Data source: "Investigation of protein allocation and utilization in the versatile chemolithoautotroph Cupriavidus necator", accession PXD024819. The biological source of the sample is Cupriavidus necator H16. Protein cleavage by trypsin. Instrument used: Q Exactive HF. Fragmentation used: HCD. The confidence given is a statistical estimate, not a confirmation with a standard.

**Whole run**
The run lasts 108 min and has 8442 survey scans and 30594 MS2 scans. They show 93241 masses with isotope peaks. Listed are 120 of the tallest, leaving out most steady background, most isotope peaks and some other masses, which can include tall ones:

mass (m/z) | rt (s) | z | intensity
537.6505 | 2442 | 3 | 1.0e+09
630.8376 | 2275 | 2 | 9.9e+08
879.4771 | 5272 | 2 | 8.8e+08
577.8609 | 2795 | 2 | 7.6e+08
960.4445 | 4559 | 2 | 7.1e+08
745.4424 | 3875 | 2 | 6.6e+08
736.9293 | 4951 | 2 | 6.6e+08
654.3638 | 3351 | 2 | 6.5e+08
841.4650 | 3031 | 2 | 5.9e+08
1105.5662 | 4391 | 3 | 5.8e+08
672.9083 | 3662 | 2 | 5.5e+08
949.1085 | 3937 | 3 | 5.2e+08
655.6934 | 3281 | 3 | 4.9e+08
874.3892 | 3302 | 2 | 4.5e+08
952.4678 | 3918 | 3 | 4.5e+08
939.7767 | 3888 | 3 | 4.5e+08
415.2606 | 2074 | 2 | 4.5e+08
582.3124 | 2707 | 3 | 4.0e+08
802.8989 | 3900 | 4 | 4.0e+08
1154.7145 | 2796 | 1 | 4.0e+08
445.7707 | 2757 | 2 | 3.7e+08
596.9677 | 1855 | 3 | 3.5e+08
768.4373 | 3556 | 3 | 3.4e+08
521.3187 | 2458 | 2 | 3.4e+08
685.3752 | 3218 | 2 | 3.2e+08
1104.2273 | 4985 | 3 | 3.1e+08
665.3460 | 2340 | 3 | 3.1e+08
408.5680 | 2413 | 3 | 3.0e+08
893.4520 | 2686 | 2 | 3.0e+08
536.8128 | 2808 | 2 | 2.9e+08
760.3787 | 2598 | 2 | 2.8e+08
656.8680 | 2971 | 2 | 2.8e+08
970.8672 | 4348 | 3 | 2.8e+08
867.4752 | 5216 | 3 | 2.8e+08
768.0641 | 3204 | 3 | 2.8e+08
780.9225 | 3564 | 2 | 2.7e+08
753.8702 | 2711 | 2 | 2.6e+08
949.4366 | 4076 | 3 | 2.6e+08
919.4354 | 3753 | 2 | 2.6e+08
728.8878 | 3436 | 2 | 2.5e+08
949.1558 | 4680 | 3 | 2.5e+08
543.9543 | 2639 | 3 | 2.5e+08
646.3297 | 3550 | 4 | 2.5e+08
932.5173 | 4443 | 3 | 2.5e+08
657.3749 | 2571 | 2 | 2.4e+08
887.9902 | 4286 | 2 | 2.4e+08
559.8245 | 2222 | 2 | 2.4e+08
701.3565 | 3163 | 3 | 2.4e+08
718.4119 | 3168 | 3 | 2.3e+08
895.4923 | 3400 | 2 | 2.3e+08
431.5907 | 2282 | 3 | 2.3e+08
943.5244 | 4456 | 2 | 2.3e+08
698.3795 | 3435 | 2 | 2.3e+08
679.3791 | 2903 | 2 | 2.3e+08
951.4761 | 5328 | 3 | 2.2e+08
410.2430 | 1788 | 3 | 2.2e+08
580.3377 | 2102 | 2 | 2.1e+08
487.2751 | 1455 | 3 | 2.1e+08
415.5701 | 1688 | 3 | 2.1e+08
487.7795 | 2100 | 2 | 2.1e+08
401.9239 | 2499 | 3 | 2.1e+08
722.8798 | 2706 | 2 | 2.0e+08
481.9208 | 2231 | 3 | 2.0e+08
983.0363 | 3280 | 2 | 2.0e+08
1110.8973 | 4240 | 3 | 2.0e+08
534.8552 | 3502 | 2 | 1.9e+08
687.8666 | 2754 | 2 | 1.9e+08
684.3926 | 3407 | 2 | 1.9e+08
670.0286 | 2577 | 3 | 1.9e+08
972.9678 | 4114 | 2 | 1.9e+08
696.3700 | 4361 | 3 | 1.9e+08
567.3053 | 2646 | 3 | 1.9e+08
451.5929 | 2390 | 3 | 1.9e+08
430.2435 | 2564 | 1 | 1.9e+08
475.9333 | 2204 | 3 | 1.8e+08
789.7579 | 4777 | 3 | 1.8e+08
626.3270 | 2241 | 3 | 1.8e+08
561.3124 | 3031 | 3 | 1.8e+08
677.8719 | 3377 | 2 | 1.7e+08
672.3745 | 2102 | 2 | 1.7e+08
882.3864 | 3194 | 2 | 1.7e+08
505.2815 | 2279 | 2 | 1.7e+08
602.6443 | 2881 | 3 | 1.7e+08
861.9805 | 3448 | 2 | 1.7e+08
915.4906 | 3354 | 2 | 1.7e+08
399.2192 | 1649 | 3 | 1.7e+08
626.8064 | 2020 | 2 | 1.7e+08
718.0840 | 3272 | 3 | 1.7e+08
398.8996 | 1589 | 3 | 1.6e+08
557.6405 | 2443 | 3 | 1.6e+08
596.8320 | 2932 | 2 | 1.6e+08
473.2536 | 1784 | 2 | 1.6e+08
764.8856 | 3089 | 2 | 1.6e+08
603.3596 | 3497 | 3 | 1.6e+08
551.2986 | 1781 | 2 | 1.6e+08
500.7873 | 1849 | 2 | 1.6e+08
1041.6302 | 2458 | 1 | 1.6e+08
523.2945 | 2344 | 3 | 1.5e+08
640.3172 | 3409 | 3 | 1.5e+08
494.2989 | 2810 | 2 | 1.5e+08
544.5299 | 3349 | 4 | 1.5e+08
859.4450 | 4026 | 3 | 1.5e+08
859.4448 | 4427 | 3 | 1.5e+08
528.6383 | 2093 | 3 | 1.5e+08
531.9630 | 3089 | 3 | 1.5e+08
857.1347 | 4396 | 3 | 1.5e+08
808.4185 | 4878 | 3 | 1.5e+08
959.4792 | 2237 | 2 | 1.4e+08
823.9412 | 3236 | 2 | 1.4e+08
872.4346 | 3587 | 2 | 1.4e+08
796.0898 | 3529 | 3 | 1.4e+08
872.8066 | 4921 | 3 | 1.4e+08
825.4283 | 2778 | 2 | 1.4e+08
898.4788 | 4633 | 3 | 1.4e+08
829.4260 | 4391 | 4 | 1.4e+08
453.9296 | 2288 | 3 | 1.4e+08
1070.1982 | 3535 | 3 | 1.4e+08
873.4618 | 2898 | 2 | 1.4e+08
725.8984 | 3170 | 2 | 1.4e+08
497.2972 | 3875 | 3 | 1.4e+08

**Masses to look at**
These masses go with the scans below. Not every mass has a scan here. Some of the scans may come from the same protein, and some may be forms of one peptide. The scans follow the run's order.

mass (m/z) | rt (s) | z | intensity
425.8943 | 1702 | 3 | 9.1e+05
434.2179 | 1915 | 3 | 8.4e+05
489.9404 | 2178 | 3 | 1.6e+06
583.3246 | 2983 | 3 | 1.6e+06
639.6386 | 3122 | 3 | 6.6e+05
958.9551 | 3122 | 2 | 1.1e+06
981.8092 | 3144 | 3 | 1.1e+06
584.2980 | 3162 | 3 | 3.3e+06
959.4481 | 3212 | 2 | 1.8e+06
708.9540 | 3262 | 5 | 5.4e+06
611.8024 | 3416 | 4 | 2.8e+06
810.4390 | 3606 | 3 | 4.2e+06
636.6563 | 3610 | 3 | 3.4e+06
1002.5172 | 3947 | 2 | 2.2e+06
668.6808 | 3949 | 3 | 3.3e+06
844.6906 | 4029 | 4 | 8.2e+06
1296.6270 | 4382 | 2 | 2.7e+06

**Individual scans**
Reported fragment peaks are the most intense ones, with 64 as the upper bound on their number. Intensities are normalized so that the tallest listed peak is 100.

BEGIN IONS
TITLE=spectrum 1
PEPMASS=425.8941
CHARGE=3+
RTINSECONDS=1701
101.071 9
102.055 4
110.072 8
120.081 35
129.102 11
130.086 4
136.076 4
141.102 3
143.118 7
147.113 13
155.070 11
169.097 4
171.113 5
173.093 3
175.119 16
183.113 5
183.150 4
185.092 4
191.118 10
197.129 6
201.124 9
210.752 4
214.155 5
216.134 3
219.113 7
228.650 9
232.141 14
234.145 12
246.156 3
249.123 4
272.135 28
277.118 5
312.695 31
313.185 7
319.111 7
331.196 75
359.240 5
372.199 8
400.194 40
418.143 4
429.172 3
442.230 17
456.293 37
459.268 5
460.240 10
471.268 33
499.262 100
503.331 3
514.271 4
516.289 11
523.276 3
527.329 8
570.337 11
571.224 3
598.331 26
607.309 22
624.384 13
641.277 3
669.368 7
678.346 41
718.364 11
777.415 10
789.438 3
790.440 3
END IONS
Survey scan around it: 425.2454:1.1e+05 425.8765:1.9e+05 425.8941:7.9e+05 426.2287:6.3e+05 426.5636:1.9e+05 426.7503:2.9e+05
Assigned peaks:
b5	499.262
y3	331.196
y6	678.346
b4	400.194
F immonium	120.081
a5	471.268
b2	272.135
b6	598.331
y5	607.309
y4-H2O	442.230
y1	147.113
y2	234.145
a6	570.337
y1-H2O	129.102
y7	777.415
AF-CO internal	191.118
y4	460.240
a4	372.199
AF internal	219.113
y3-H2O	313.185
b7	669.368
AV-CO internal	143.118
FE internal	277.118
AV internal	171.113
PS internal	185.092
y1-NH3	130.086
FE-CO internal	249.123
E immonium	102.055
y2-H2O	216.134
Likeliest peptide: RN[+0.9840]GAVVAFEPSK, probability 90%
Source protein: Ribonucleoside-diphosphate reductase (nrdA, Q0K6R1)

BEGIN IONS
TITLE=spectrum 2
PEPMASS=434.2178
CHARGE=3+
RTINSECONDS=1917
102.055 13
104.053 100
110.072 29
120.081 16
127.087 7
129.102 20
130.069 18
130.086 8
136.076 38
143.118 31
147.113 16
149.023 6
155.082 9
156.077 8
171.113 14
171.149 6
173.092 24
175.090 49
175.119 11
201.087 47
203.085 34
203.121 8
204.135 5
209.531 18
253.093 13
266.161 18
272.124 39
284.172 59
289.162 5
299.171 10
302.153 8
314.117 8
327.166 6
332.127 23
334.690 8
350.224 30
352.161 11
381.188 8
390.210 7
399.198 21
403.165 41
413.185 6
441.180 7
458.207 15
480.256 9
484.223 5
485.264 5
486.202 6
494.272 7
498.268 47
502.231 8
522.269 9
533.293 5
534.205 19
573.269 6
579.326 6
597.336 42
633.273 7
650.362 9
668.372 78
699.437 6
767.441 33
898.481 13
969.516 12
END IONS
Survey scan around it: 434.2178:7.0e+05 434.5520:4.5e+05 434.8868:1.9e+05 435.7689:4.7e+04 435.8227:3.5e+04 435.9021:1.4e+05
Assigned peaks:
M immonium	104.053
y6	668.372
y2	284.172
a2	175.090
y4	498.268
AE internal	201.087
y5	597.336
b4	403.165
AEA internal	272.124
b2	203.085
y7	767.441
VA-CO internal	143.118
H immonium	110.072
AE-CO internal	173.092
b3	332.127
y3	399.198
y1-H2O	129.102
b5	534.205
y2-H2O	266.161
y1	147.113
VA internal	171.113
y8	898.481
DH internal	253.093
E immonium	102.055
y9	969.516
VDH internal	352.161
y5(2+)	299.171
y4-H2O	480.256
y6-H2O	650.362
AMV internal	302.153
b3-H2O	314.117
y6(2+)	334.690
y1-NH3	130.086
y3-H2O	381.188
b6	633.273
y5-H2O	579.326
y9(2+)	485.264
Likeliest peptide: MAEAMVAVVDHK, probability 99%
Source protein: Phosphate acyltransferase (plsX, Q0K8L8)

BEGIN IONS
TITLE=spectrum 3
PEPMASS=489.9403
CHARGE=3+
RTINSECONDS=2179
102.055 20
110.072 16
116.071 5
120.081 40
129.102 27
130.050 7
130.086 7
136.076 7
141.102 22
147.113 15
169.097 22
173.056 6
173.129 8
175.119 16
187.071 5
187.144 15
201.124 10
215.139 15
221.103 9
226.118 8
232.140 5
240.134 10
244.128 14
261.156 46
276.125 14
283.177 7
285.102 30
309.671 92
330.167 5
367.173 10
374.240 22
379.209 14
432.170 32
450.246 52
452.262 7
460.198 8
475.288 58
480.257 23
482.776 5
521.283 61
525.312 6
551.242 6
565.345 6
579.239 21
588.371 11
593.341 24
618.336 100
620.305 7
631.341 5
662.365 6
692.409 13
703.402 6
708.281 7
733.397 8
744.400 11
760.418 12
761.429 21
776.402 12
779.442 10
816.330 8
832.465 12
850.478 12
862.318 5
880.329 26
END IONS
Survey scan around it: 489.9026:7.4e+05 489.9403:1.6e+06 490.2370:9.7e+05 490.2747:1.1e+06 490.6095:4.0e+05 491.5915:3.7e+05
Assigned peaks:
y6	618.336
y6(2+)	309.671
y5	521.283
y4	450.246
F immonium	120.081
b6	593.341
b5	480.257
AP-CO internal	141.102
AP internal	169.097
b8-H2O	761.429
y1	175.119
H immonium	110.072
y3	379.209
b7	692.409
b9-H2O	832.465
b9	850.478
y8	776.402
b8	779.442
b4	367.173
APA internal	240.134
a5	452.262
a6	565.345
y2	232.140
Likeliest peptide: ATGHLIVSAPAAFGR, probability 99%
Source protein: LysR family transcriptional regulator (H16_A3596, Q0K5R7)
Probably mixed in: M[+15.9949]HFFEGDITINK, charge 3, m/z 489.90; its peaks: y1 147.113, y2 261.156, b2 285.102, y3 374.240, b3 432.170, y4 475.288, b4 579.239, y5 588.371, y6 703.402, b5 708.281, y7 760.418, b7 880.329

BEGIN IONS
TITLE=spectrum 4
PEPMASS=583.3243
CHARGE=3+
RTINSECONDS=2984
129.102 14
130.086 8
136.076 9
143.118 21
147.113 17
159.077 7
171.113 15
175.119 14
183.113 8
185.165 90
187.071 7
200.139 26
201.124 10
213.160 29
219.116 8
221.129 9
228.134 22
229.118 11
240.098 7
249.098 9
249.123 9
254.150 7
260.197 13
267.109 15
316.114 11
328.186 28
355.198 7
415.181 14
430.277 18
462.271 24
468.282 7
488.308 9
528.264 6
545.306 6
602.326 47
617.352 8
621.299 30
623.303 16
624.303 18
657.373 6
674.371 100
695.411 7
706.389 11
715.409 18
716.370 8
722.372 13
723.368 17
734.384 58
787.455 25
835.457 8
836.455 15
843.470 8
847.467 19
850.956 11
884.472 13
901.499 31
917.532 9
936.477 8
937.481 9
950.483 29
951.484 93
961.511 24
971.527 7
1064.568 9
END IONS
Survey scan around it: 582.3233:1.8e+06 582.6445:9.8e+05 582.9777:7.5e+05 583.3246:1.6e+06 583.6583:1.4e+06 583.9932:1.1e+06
Assigned peaks:
y6	674.371
b7	734.384
y8	901.499
b6	621.299
y7	787.455
b9	961.511
y13(3+)	462.271
b8	847.467
y1	147.113
b2	267.109
GEEV internal	415.181
y1-H2O	129.102
y8-NH3	884.472
y2	260.197
a7	706.389
GEE internal	316.114
y4	488.308
b2-H2O	249.098
y1-NH3	130.086
y5	617.352
b7-H2O	716.370
PTVG internal	355.198
PTVGL internal	468.282
Likeliest peptide: EHPTVGLLNIGEEVIK, probability 99%
Source protein: Phosphate acyltransferase (plsX, Q0K8L8)

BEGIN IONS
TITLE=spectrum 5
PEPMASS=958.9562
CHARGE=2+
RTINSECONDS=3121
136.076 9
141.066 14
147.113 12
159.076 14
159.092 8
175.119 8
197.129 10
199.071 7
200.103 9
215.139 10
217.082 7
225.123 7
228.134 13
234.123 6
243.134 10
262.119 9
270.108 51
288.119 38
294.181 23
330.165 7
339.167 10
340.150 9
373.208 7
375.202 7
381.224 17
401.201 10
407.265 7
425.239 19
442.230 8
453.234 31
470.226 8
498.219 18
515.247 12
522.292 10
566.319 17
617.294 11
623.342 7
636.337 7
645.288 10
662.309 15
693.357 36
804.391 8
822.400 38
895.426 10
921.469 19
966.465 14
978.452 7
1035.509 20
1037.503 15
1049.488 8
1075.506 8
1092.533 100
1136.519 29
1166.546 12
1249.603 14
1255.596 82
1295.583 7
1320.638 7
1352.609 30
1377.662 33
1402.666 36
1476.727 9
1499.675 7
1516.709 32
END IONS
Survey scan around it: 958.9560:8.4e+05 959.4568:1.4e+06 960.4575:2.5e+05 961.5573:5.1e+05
Assigned peaks:
y10	1092.533
y11	1255.596
b3-H2O	270.108
y7	822.400
b3	288.119
y6	693.357
y12	1402.666
y13	1516.709
y2	294.181
y9	1035.509
y8	921.469
b5-NH3	498.219
b6	662.309
b2-H2O	141.066
b2	159.076
LN internal	228.134
b5	515.247
y1	147.113
b4	401.201
y4	522.292
EL internal	243.134
b6-NH3	645.288
EL-CO internal	215.139
Y immonium	136.076
NF internal	262.119
y10-NH3	1075.506
y7-H2O	804.391
SE internal	217.082
LNF internal	375.202
SEL internal	330.165
y3	407.265
y13-NH3	1499.675
SE-H2O internal	199.071
a4	373.208
y5	636.337
EL-H2O internal	225.123
NF-CO internal	234.123
Likeliest peptide: ASELNFYGNVEGNDIFK, probability 99%
Source protein: Phosphate acyltransferase (plsX, Q0K8L8)

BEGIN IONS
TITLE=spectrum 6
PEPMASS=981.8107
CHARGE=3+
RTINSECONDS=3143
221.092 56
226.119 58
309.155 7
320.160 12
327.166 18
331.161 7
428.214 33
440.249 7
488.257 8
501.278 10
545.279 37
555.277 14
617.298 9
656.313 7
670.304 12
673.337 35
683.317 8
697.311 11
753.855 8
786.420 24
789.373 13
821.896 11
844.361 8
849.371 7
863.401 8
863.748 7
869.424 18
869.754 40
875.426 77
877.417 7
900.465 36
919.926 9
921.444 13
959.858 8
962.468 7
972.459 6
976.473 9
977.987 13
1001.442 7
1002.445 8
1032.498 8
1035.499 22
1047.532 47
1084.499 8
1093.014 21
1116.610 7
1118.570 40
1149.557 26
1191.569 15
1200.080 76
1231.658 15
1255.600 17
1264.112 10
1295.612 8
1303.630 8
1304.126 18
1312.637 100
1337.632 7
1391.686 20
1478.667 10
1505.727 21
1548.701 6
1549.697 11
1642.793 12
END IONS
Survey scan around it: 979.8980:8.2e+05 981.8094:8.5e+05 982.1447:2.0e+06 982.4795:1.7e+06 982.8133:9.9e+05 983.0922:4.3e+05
Assigned peaks:
y23(2+)	1312.637
y23(3+)	875.426
b21(2+)	1200.080
PQ internal	226.119
b2	221.092
y9	1047.532
y10	1118.570
y8	900.465
y6	673.337
DLAQ internal	428.214
y20(2+)	1149.557
y7	786.420
y18(2+)	1035.499
y13	1505.727
y19(2+)	1093.014
y12	1391.686
PQT internal	327.166
y23-NH3(2+)	1304.126
y22-NH3(2+)	1255.600
b21-NH3(2+)	1191.569
y11	1231.658
PQTLD internal	555.277
y17(2+)	977.987
y16(2+)	921.444
b3	320.160
PQTLDD internal	670.304
y14	1642.793
y14(2+)	821.896
y22(2+)	1264.112
y19-NH3(2+)	1084.499
y23-H2O(2+)	1303.630
y4	488.257
PQTL internal	440.249
y15-NH3(2+)	877.417
y6-NH3	656.313
PQT-H2O internal	309.155
Likeliest peptide: YGVPQTLDDLAQHNC[+57.0215]LAFNLQGGQQR, probability 99%
Source protein: LysR family transcriptional regulator (H16_A3596, Q0K5R7)

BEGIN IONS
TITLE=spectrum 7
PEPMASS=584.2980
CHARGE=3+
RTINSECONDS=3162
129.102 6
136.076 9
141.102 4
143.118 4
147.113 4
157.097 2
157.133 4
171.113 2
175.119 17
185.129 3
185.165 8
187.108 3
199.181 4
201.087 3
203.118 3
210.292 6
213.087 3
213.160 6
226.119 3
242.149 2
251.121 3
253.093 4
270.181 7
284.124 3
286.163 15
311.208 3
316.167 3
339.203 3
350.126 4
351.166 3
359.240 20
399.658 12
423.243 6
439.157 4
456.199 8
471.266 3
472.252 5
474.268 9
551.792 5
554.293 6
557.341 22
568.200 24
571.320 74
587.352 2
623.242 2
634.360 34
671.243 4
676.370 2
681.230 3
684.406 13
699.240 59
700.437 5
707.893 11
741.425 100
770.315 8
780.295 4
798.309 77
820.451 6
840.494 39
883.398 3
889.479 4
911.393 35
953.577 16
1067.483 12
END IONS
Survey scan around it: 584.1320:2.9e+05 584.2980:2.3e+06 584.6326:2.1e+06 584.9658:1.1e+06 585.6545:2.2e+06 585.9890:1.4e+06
Assigned peaks:
y7	741.425
b7	798.309
y5	571.320
b6	699.240
y8	840.494
b8	911.393
b5	568.200
y3	359.240
y1	175.119
y9	953.577
y5(2+)	286.163
y6	684.406
b10	1067.483
b7(2+)	399.658
y4	474.268
VL-CO internal	185.165
b8(2+)	456.199
a7	770.315
LVG internal	270.181
y5-NH3	554.293
VG-CO internal	129.102
VL internal	213.160
AI-CO internal	157.133
b6(2+)	350.126
GL-CO internal	143.118
b4	439.157
a6	671.243
b7-H2O	780.295
b2	253.093
PDA internal	284.124
PD internal	213.087
AI internal	185.129
a8	883.398
AE internal	201.087
b6-H2O	681.230
GL internal	171.113
VG internal	157.097
Likeliest peptide: HDDAEMVLVGLPDAIR, probability 99%
Source protein: Phosphate acyltransferase (plsX, Q0K8L8)

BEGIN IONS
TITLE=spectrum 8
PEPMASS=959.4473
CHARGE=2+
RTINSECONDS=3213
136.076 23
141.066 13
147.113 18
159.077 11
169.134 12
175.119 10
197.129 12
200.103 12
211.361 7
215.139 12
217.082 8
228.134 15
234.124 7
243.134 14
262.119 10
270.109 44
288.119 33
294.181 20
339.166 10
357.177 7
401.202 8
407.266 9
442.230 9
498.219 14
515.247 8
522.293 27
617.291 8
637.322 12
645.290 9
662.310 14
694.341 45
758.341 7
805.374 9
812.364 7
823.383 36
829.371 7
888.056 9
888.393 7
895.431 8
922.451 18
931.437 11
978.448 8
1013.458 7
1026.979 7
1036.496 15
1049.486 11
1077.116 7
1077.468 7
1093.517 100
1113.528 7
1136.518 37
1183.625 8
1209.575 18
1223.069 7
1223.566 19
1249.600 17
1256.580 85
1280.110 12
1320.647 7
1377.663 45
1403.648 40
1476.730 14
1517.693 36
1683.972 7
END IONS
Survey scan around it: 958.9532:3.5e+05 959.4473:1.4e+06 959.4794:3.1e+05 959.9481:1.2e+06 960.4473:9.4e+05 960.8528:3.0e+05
Compared with scan 5, this peptide measures about 0.98 Da heavier. The peaks in common include that scan's b3, b4, b5, b6, y1, y2, y3 and y4. Shifted by that mass: that scan's y5 to 637.322, y6 to 694.341, y7 to 823.383, y8 to 922.451, y9 to 1036.496.
Assigned peaks:
y10	1093.517
y11	1256.580
y6	694.341
b3-H2O	270.109
y12	1403.648
y7	823.383
y13	1517.693
b3	288.119
y4	522.293
Y immonium	136.076
y2	294.181
y8	922.451
y1	147.113
LN internal	228.134
y9	1036.496
b6	662.310
b5-NH3	498.219
EL internal	243.134
b2-H2O	141.066
EL-CO internal	215.139
y5	637.322
b2	159.077
NF internal	262.119
ELN-H2O internal	339.166
y3	407.266
b6-NH3	645.290
y7-H2O	805.374
SE internal	217.082
b4	401.202
b5	515.247
NF-CO internal	234.124
ELN internal	357.177
Likeliest peptide: ASELNFYGNVEGN[+0.9840]DIFK, probability 99%
Source protein: Phosphate acyltransferase (plsX, Q0K8L8)

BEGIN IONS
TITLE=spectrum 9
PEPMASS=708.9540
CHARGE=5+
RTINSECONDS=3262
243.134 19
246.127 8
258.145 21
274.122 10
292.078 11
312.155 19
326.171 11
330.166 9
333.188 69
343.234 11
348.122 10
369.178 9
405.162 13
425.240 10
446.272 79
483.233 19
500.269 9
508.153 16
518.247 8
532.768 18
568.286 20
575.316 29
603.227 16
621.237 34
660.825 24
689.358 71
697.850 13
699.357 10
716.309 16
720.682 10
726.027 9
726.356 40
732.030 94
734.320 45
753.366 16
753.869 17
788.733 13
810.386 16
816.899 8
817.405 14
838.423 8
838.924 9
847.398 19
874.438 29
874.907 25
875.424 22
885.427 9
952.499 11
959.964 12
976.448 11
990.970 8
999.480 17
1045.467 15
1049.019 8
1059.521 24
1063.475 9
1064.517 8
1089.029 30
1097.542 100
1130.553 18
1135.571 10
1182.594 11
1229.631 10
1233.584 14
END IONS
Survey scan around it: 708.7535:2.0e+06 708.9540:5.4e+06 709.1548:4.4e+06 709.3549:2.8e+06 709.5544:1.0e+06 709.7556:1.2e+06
Assigned peaks: no ion series assigned
Likeliest peptide: not identified

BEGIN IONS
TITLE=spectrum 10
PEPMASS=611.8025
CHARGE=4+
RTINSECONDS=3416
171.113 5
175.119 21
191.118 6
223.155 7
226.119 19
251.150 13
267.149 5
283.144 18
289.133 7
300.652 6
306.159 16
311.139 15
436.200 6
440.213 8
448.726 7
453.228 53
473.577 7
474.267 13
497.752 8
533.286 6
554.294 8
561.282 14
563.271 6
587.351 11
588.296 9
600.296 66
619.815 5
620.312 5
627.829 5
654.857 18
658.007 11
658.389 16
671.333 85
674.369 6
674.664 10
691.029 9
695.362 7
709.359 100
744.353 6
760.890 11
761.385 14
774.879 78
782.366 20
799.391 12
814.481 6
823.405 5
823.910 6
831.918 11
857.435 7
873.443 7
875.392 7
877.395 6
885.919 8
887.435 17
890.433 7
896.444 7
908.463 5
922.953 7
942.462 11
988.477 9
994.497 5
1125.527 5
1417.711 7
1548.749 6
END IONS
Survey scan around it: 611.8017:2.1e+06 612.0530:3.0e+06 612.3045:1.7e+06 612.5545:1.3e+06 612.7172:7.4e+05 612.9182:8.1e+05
Assigned peaks:
b11(2+)	709.359
y5	671.333
b12(2+)	774.879
y4	600.296
y3	453.228
y1	175.119
y6-NH3	782.366
PQ internal	226.119
a2	283.144
b14(2+)	887.435
y2	306.159
b2	311.139
b4	561.282
LH internal	251.150
y6	799.391
y15(2+)	942.462
b9(2+)	588.296
y14(2+)	885.919
y7-NH3(2+)	440.213
y7	896.444
b11	1417.711
y2-NH3	289.133
b15(2+)	922.953
LH-CO internal	223.155
y7(2+)	448.726
b12	1548.749
a4	533.286
y3-NH3	436.200
b13(2+) iso1	823.910
b5	674.369
y4(2+)	300.652
b13(2+)	823.405
Likeliest peptide: YFLHIDETRIEMPQAFFMR, probability 99%
Source protein: Ribonucleoside-diphosphate reductase (nrdA, Q0K6R1)

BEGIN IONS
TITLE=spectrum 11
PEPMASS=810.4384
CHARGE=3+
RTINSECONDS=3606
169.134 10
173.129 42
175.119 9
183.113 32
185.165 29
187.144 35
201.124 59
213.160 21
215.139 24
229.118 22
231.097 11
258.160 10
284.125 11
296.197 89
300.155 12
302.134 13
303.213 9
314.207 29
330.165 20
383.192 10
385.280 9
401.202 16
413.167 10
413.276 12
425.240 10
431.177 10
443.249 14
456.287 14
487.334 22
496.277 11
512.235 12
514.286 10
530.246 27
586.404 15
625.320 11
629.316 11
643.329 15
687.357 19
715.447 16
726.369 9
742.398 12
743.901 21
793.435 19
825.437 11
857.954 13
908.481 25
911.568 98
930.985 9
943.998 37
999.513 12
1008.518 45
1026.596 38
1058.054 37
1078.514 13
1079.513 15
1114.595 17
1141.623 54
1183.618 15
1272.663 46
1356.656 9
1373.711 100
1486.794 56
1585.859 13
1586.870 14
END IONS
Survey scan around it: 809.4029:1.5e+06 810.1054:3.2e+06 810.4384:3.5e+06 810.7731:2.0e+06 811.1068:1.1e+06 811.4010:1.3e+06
Assigned peaks:
y12	1373.711
y8	911.568
b3-H2O	296.197
b2	201.124
y13	1486.794
y10	1141.623
y11	1272.663
y18(2+)	1008.518
a2	173.129
y9	1026.596
y19(2+)	1058.054
y17(2+)	943.998
TI-CO internal	187.144
b2-H2O	183.113
b3	314.207
IV-CO internal	185.165
y16(2+)	908.481
TI internal	215.139
y4	487.334
VE internal	229.118
y13(2+)	743.901
IV internal	213.160
TEV internal	330.165
y12(2+)	687.357
y14(2+)	793.435
y20(2+)	1114.595
VEAT internal	401.202
y6	715.447
y5	586.404
TIVE internal	443.249
y14 iso1	1586.870
y8(2+)	456.287
y14	1585.859
y15(2+)	857.954
EAT internal	302.134
b4	413.276
VEA internal	300.155
y18-H2O(2+)	999.513
PVEVA internal	496.277
EAT-H2O internal	284.125
TE internal	231.097
b8-H2O	825.437
PVEV internal	425.240
EATE internal	431.177
y2	303.213
a4	385.280
Likeliest peptide: VTIVEATEVITMDDPVEVALRK as its M+1 isotope, probability 99%
Source protein: Phosphate acyltransferase (plsX, Q0K8L8)

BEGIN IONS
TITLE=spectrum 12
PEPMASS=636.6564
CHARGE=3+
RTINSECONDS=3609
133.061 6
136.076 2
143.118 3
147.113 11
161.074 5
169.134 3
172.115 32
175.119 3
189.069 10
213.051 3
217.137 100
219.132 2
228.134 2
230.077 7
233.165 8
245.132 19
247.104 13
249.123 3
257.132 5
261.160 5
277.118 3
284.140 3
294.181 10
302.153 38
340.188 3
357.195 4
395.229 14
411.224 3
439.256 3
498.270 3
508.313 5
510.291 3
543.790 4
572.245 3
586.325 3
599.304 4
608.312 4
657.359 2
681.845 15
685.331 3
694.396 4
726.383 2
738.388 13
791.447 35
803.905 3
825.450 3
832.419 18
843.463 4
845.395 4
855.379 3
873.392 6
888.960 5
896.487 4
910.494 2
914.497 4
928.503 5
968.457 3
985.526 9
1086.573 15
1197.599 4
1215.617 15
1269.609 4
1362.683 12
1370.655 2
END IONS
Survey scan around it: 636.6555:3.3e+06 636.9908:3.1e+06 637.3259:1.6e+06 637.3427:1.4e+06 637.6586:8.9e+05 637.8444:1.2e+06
Assigned peaks:
a2	217.137
b3	302.153
y6	791.447
b2	245.132
y14(2+)	832.419
y11(2+)	681.845
y10	1215.617
y9	1086.573
y3	395.229
y12(2+)	738.388
y11	1362.683
y1	147.113
GM internal	189.069
y2	294.181
y8	985.526
LF-CO internal	233.165
y15(2+)	888.960
GM-CO internal	161.074
y4	508.313
LF internal	261.160
y7	928.503
y10(2+)	608.312
y9(2+)	543.790
y10-H2O	1197.599
y5	694.396
y10-H2O(2+)	599.304
b3-H2O	284.140
FE internal	277.118
y13(2+)	803.905
TF internal	249.123
PWIT internal	498.270
y7-H2O	910.494
Likeliest peptide: MLGMLFETGHPWITFK, probability 99%
Source protein: Ribonucleoside-diphosphate reductase (nrdA, Q0K6R1)

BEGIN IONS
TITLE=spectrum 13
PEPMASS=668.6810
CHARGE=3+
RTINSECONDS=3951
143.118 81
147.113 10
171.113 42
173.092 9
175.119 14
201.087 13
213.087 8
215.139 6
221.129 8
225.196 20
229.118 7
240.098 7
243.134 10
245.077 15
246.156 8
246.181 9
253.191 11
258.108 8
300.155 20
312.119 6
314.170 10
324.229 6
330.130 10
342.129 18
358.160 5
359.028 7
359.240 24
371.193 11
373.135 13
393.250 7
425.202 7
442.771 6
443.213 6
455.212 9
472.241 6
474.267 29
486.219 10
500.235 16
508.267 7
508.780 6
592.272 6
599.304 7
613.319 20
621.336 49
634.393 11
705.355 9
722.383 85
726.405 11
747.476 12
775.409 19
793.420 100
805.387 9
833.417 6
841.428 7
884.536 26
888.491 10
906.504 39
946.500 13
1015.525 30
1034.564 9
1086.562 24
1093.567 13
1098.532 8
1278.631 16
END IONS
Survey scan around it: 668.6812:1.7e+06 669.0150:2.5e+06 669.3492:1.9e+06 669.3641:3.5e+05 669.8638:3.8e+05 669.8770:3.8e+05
Assigned peaks:
y7	793.420
y6	722.383
a2	143.118
y5	621.336
b2	171.113
y8	906.504
y4	474.267
y3	359.240
b3	300.155
b6	613.319
y7-H2O	775.409
y11	1278.631
b5	500.235
DE internal	245.077
y1	175.119
DEQ internal	373.135
EA internal	201.087
b4	371.193
b7	726.405
EAE internal	330.130
LDEQ internal	486.219
IE internal	243.134
IEA internal	314.170
y8-H2O	888.491
y9	1034.564
y6-NH3	705.355
AT internal	173.092
EQ internal	258.108
b10	1098.532
y2	246.156
b8	841.428
EQ-H2O internal	240.098
LD internal	229.118
IEAE internal	443.213
IE-CO internal	215.139
a5	472.241
y9-H2O(2+)	508.780
EAE-H2O internal	312.119
LDE internal	358.160
Likeliest peptide: GIEAELLDEQLATFDLAR, probability 99%
Source protein: Ribonucleoside-diphosphate reductase (nrdA, Q0K6R1)

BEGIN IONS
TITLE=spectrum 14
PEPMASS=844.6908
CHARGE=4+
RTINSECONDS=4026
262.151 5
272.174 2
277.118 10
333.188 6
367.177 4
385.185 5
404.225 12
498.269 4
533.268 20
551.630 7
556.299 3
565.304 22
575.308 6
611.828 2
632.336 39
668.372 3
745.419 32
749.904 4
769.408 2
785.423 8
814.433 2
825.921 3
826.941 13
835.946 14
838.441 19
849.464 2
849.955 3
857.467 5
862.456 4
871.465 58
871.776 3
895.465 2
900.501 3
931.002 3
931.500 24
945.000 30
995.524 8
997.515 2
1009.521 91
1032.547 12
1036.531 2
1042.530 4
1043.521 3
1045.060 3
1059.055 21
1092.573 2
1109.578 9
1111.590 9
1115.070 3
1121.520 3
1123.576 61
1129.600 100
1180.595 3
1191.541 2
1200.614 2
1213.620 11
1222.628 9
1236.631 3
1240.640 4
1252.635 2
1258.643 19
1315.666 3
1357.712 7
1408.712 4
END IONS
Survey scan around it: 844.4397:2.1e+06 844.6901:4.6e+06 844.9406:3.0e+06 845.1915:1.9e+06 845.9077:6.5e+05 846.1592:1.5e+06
Assigned peaks:
y10	1129.600
b17(2+)	1009.521
b19(2+)	1123.576
b15(2+)	871.465
y6	632.336
y7	745.419
b16(2+)	945.000
y8	931.500
y10(2+)	565.304
b18(2+)	1059.055
y5	533.268
y11	1258.643
b7	838.441
b14(2+)	835.946
b14-H2O(2+)	826.941
y4	404.225
y9	1032.547
b21-H2O(2+)	1213.620
FE internal	277.118
b21(2+)	1222.628
y10-H2O	1111.590
b13(2+)	785.423
y12	1357.712
y3	333.188
PTW internal	385.185
y2	262.151
b12(2+)	749.904
PTWL internal	498.269
PTW-H2O internal	367.177
b15-H2O(2+)	862.456
y11-H2O	1240.640
b19-NH3(2+)	1115.070
b22(2+)	1315.666
b11(2+)	668.372
y10-H2O(2+)	556.299
b10(2+)	611.828
y26(3+)	997.515
Likeliest peptide: IDRIPQDLRDIYATAFEVEPTWLVEAASR as its M+1 isotope, probability 99%
Source protein: Ribonucleoside-diphosphate reductase (nrdA, Q0K6R1)

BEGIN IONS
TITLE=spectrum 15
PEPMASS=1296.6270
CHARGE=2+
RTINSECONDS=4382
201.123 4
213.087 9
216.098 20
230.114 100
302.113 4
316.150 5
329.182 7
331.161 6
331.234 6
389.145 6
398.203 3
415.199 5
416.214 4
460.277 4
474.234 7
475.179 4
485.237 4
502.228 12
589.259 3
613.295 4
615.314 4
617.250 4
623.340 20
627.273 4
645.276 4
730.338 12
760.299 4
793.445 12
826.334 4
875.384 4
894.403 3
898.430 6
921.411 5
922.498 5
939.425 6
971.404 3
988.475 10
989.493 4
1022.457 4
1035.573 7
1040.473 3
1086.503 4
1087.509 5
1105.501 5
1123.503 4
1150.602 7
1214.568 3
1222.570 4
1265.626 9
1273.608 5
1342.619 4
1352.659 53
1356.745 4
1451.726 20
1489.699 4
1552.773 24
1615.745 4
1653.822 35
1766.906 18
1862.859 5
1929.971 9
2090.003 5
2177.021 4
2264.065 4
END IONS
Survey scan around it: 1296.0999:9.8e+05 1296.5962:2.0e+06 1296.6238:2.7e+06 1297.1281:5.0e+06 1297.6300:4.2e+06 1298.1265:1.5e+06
Assigned peaks:
y12	1352.659
y15	1653.822
y14	1552.773
y5	623.340
y13	1451.726
b2	216.098
y16	1766.906
y7	793.445
y11	1265.626
y17	1929.971
b3	329.182
y10	1150.602
y9	1035.573
b8	939.425
y3	331.234
y18	2090.003
b8-H2O	921.411
y4	460.277
y19	2177.021
b7	826.334
b9-H2O	1022.457
b5-H2O	485.237
b4	416.214
y20	2264.065
b11-H2O	1222.570
LS internal	201.123
b10-H2O	1123.503
b9	1040.473
b4-H2O	398.203
Likeliest peptide: SQLSSC[+57.0215]YLTTVSDDLEGIYEALK, probability 99%
Source protein: Ribonucleoside-diphosphate reductase (nrdA, Q0K6R1)

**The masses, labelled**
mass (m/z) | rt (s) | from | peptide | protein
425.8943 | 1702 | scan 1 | RN[+0.9840]GAVVAFEPSK | nrdA
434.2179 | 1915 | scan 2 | MAEAMVAVVDHK | plsX
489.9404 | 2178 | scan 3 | ATGHLIVSAPAAFGR | LysR family transcriptional regulator (Q0K5R7)
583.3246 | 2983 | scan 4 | EHPTVGLLNIGEEVIK | plsX
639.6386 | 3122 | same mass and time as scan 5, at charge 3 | ASELNFYGNVEGNDIFK | plsX
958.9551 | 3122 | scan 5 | ASELNFYGNVEGNDIFK | plsX
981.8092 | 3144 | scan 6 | YGVPQTLDDLAQHNC[+57.0215]LAFNLQGGQQR | LysR family transcriptional regulator (Q0K5R7)
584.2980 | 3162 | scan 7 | HDDAEMVLVGLPDAIR | plsX
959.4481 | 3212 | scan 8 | ASELNFYGNVEGN[+0.9840]DIFK | plsX
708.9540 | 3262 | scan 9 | unassigned | -
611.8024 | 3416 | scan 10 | YFLHIDETRIEMPQAFFMR | nrdA
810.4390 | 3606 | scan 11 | VTIVEATEVITMDDPVEVALRK as its M+1 isotope | plsX
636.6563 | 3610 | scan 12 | MLGMLFETGHPWITFK | nrdA
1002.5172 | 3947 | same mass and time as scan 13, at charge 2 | GIEAELLDEQLATFDLAR | nrdA
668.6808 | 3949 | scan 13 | GIEAELLDEQLATFDLAR | nrdA
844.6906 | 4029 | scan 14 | IDRIPQDLRDIYATAFEVEPTWLVEAASR as its M+1 isotope | nrdA
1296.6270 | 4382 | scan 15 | SQLSSC[+57.0215]YLTTVSDDLEGIYEALK | nrdA

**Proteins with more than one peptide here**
- Scans 1, 10, 12, 13, 14 and 15: 6 peptides of Ribonucleoside-diphosphate reductase (nrdA, Q0K6R1). These scans cover residues 41-52, 266-283, 308-326, 369-391, 552-567 and 843-871 of its 977 residues.
- Scans 2, 4, 5, 7, 8 and 11: 5 peptides of Phosphate acyltransferase (plsX, Q0K8L8). These scans cover residues 30-45, 59-80, 163-190 and 204-220 of its 359 residues.
- Scans 3 and 6: 2 peptides of LysR family transcriptional regulator (H16_A3596, Q0K5R7). These scans cover residues 90-104 and 175-200 of its 306 residues.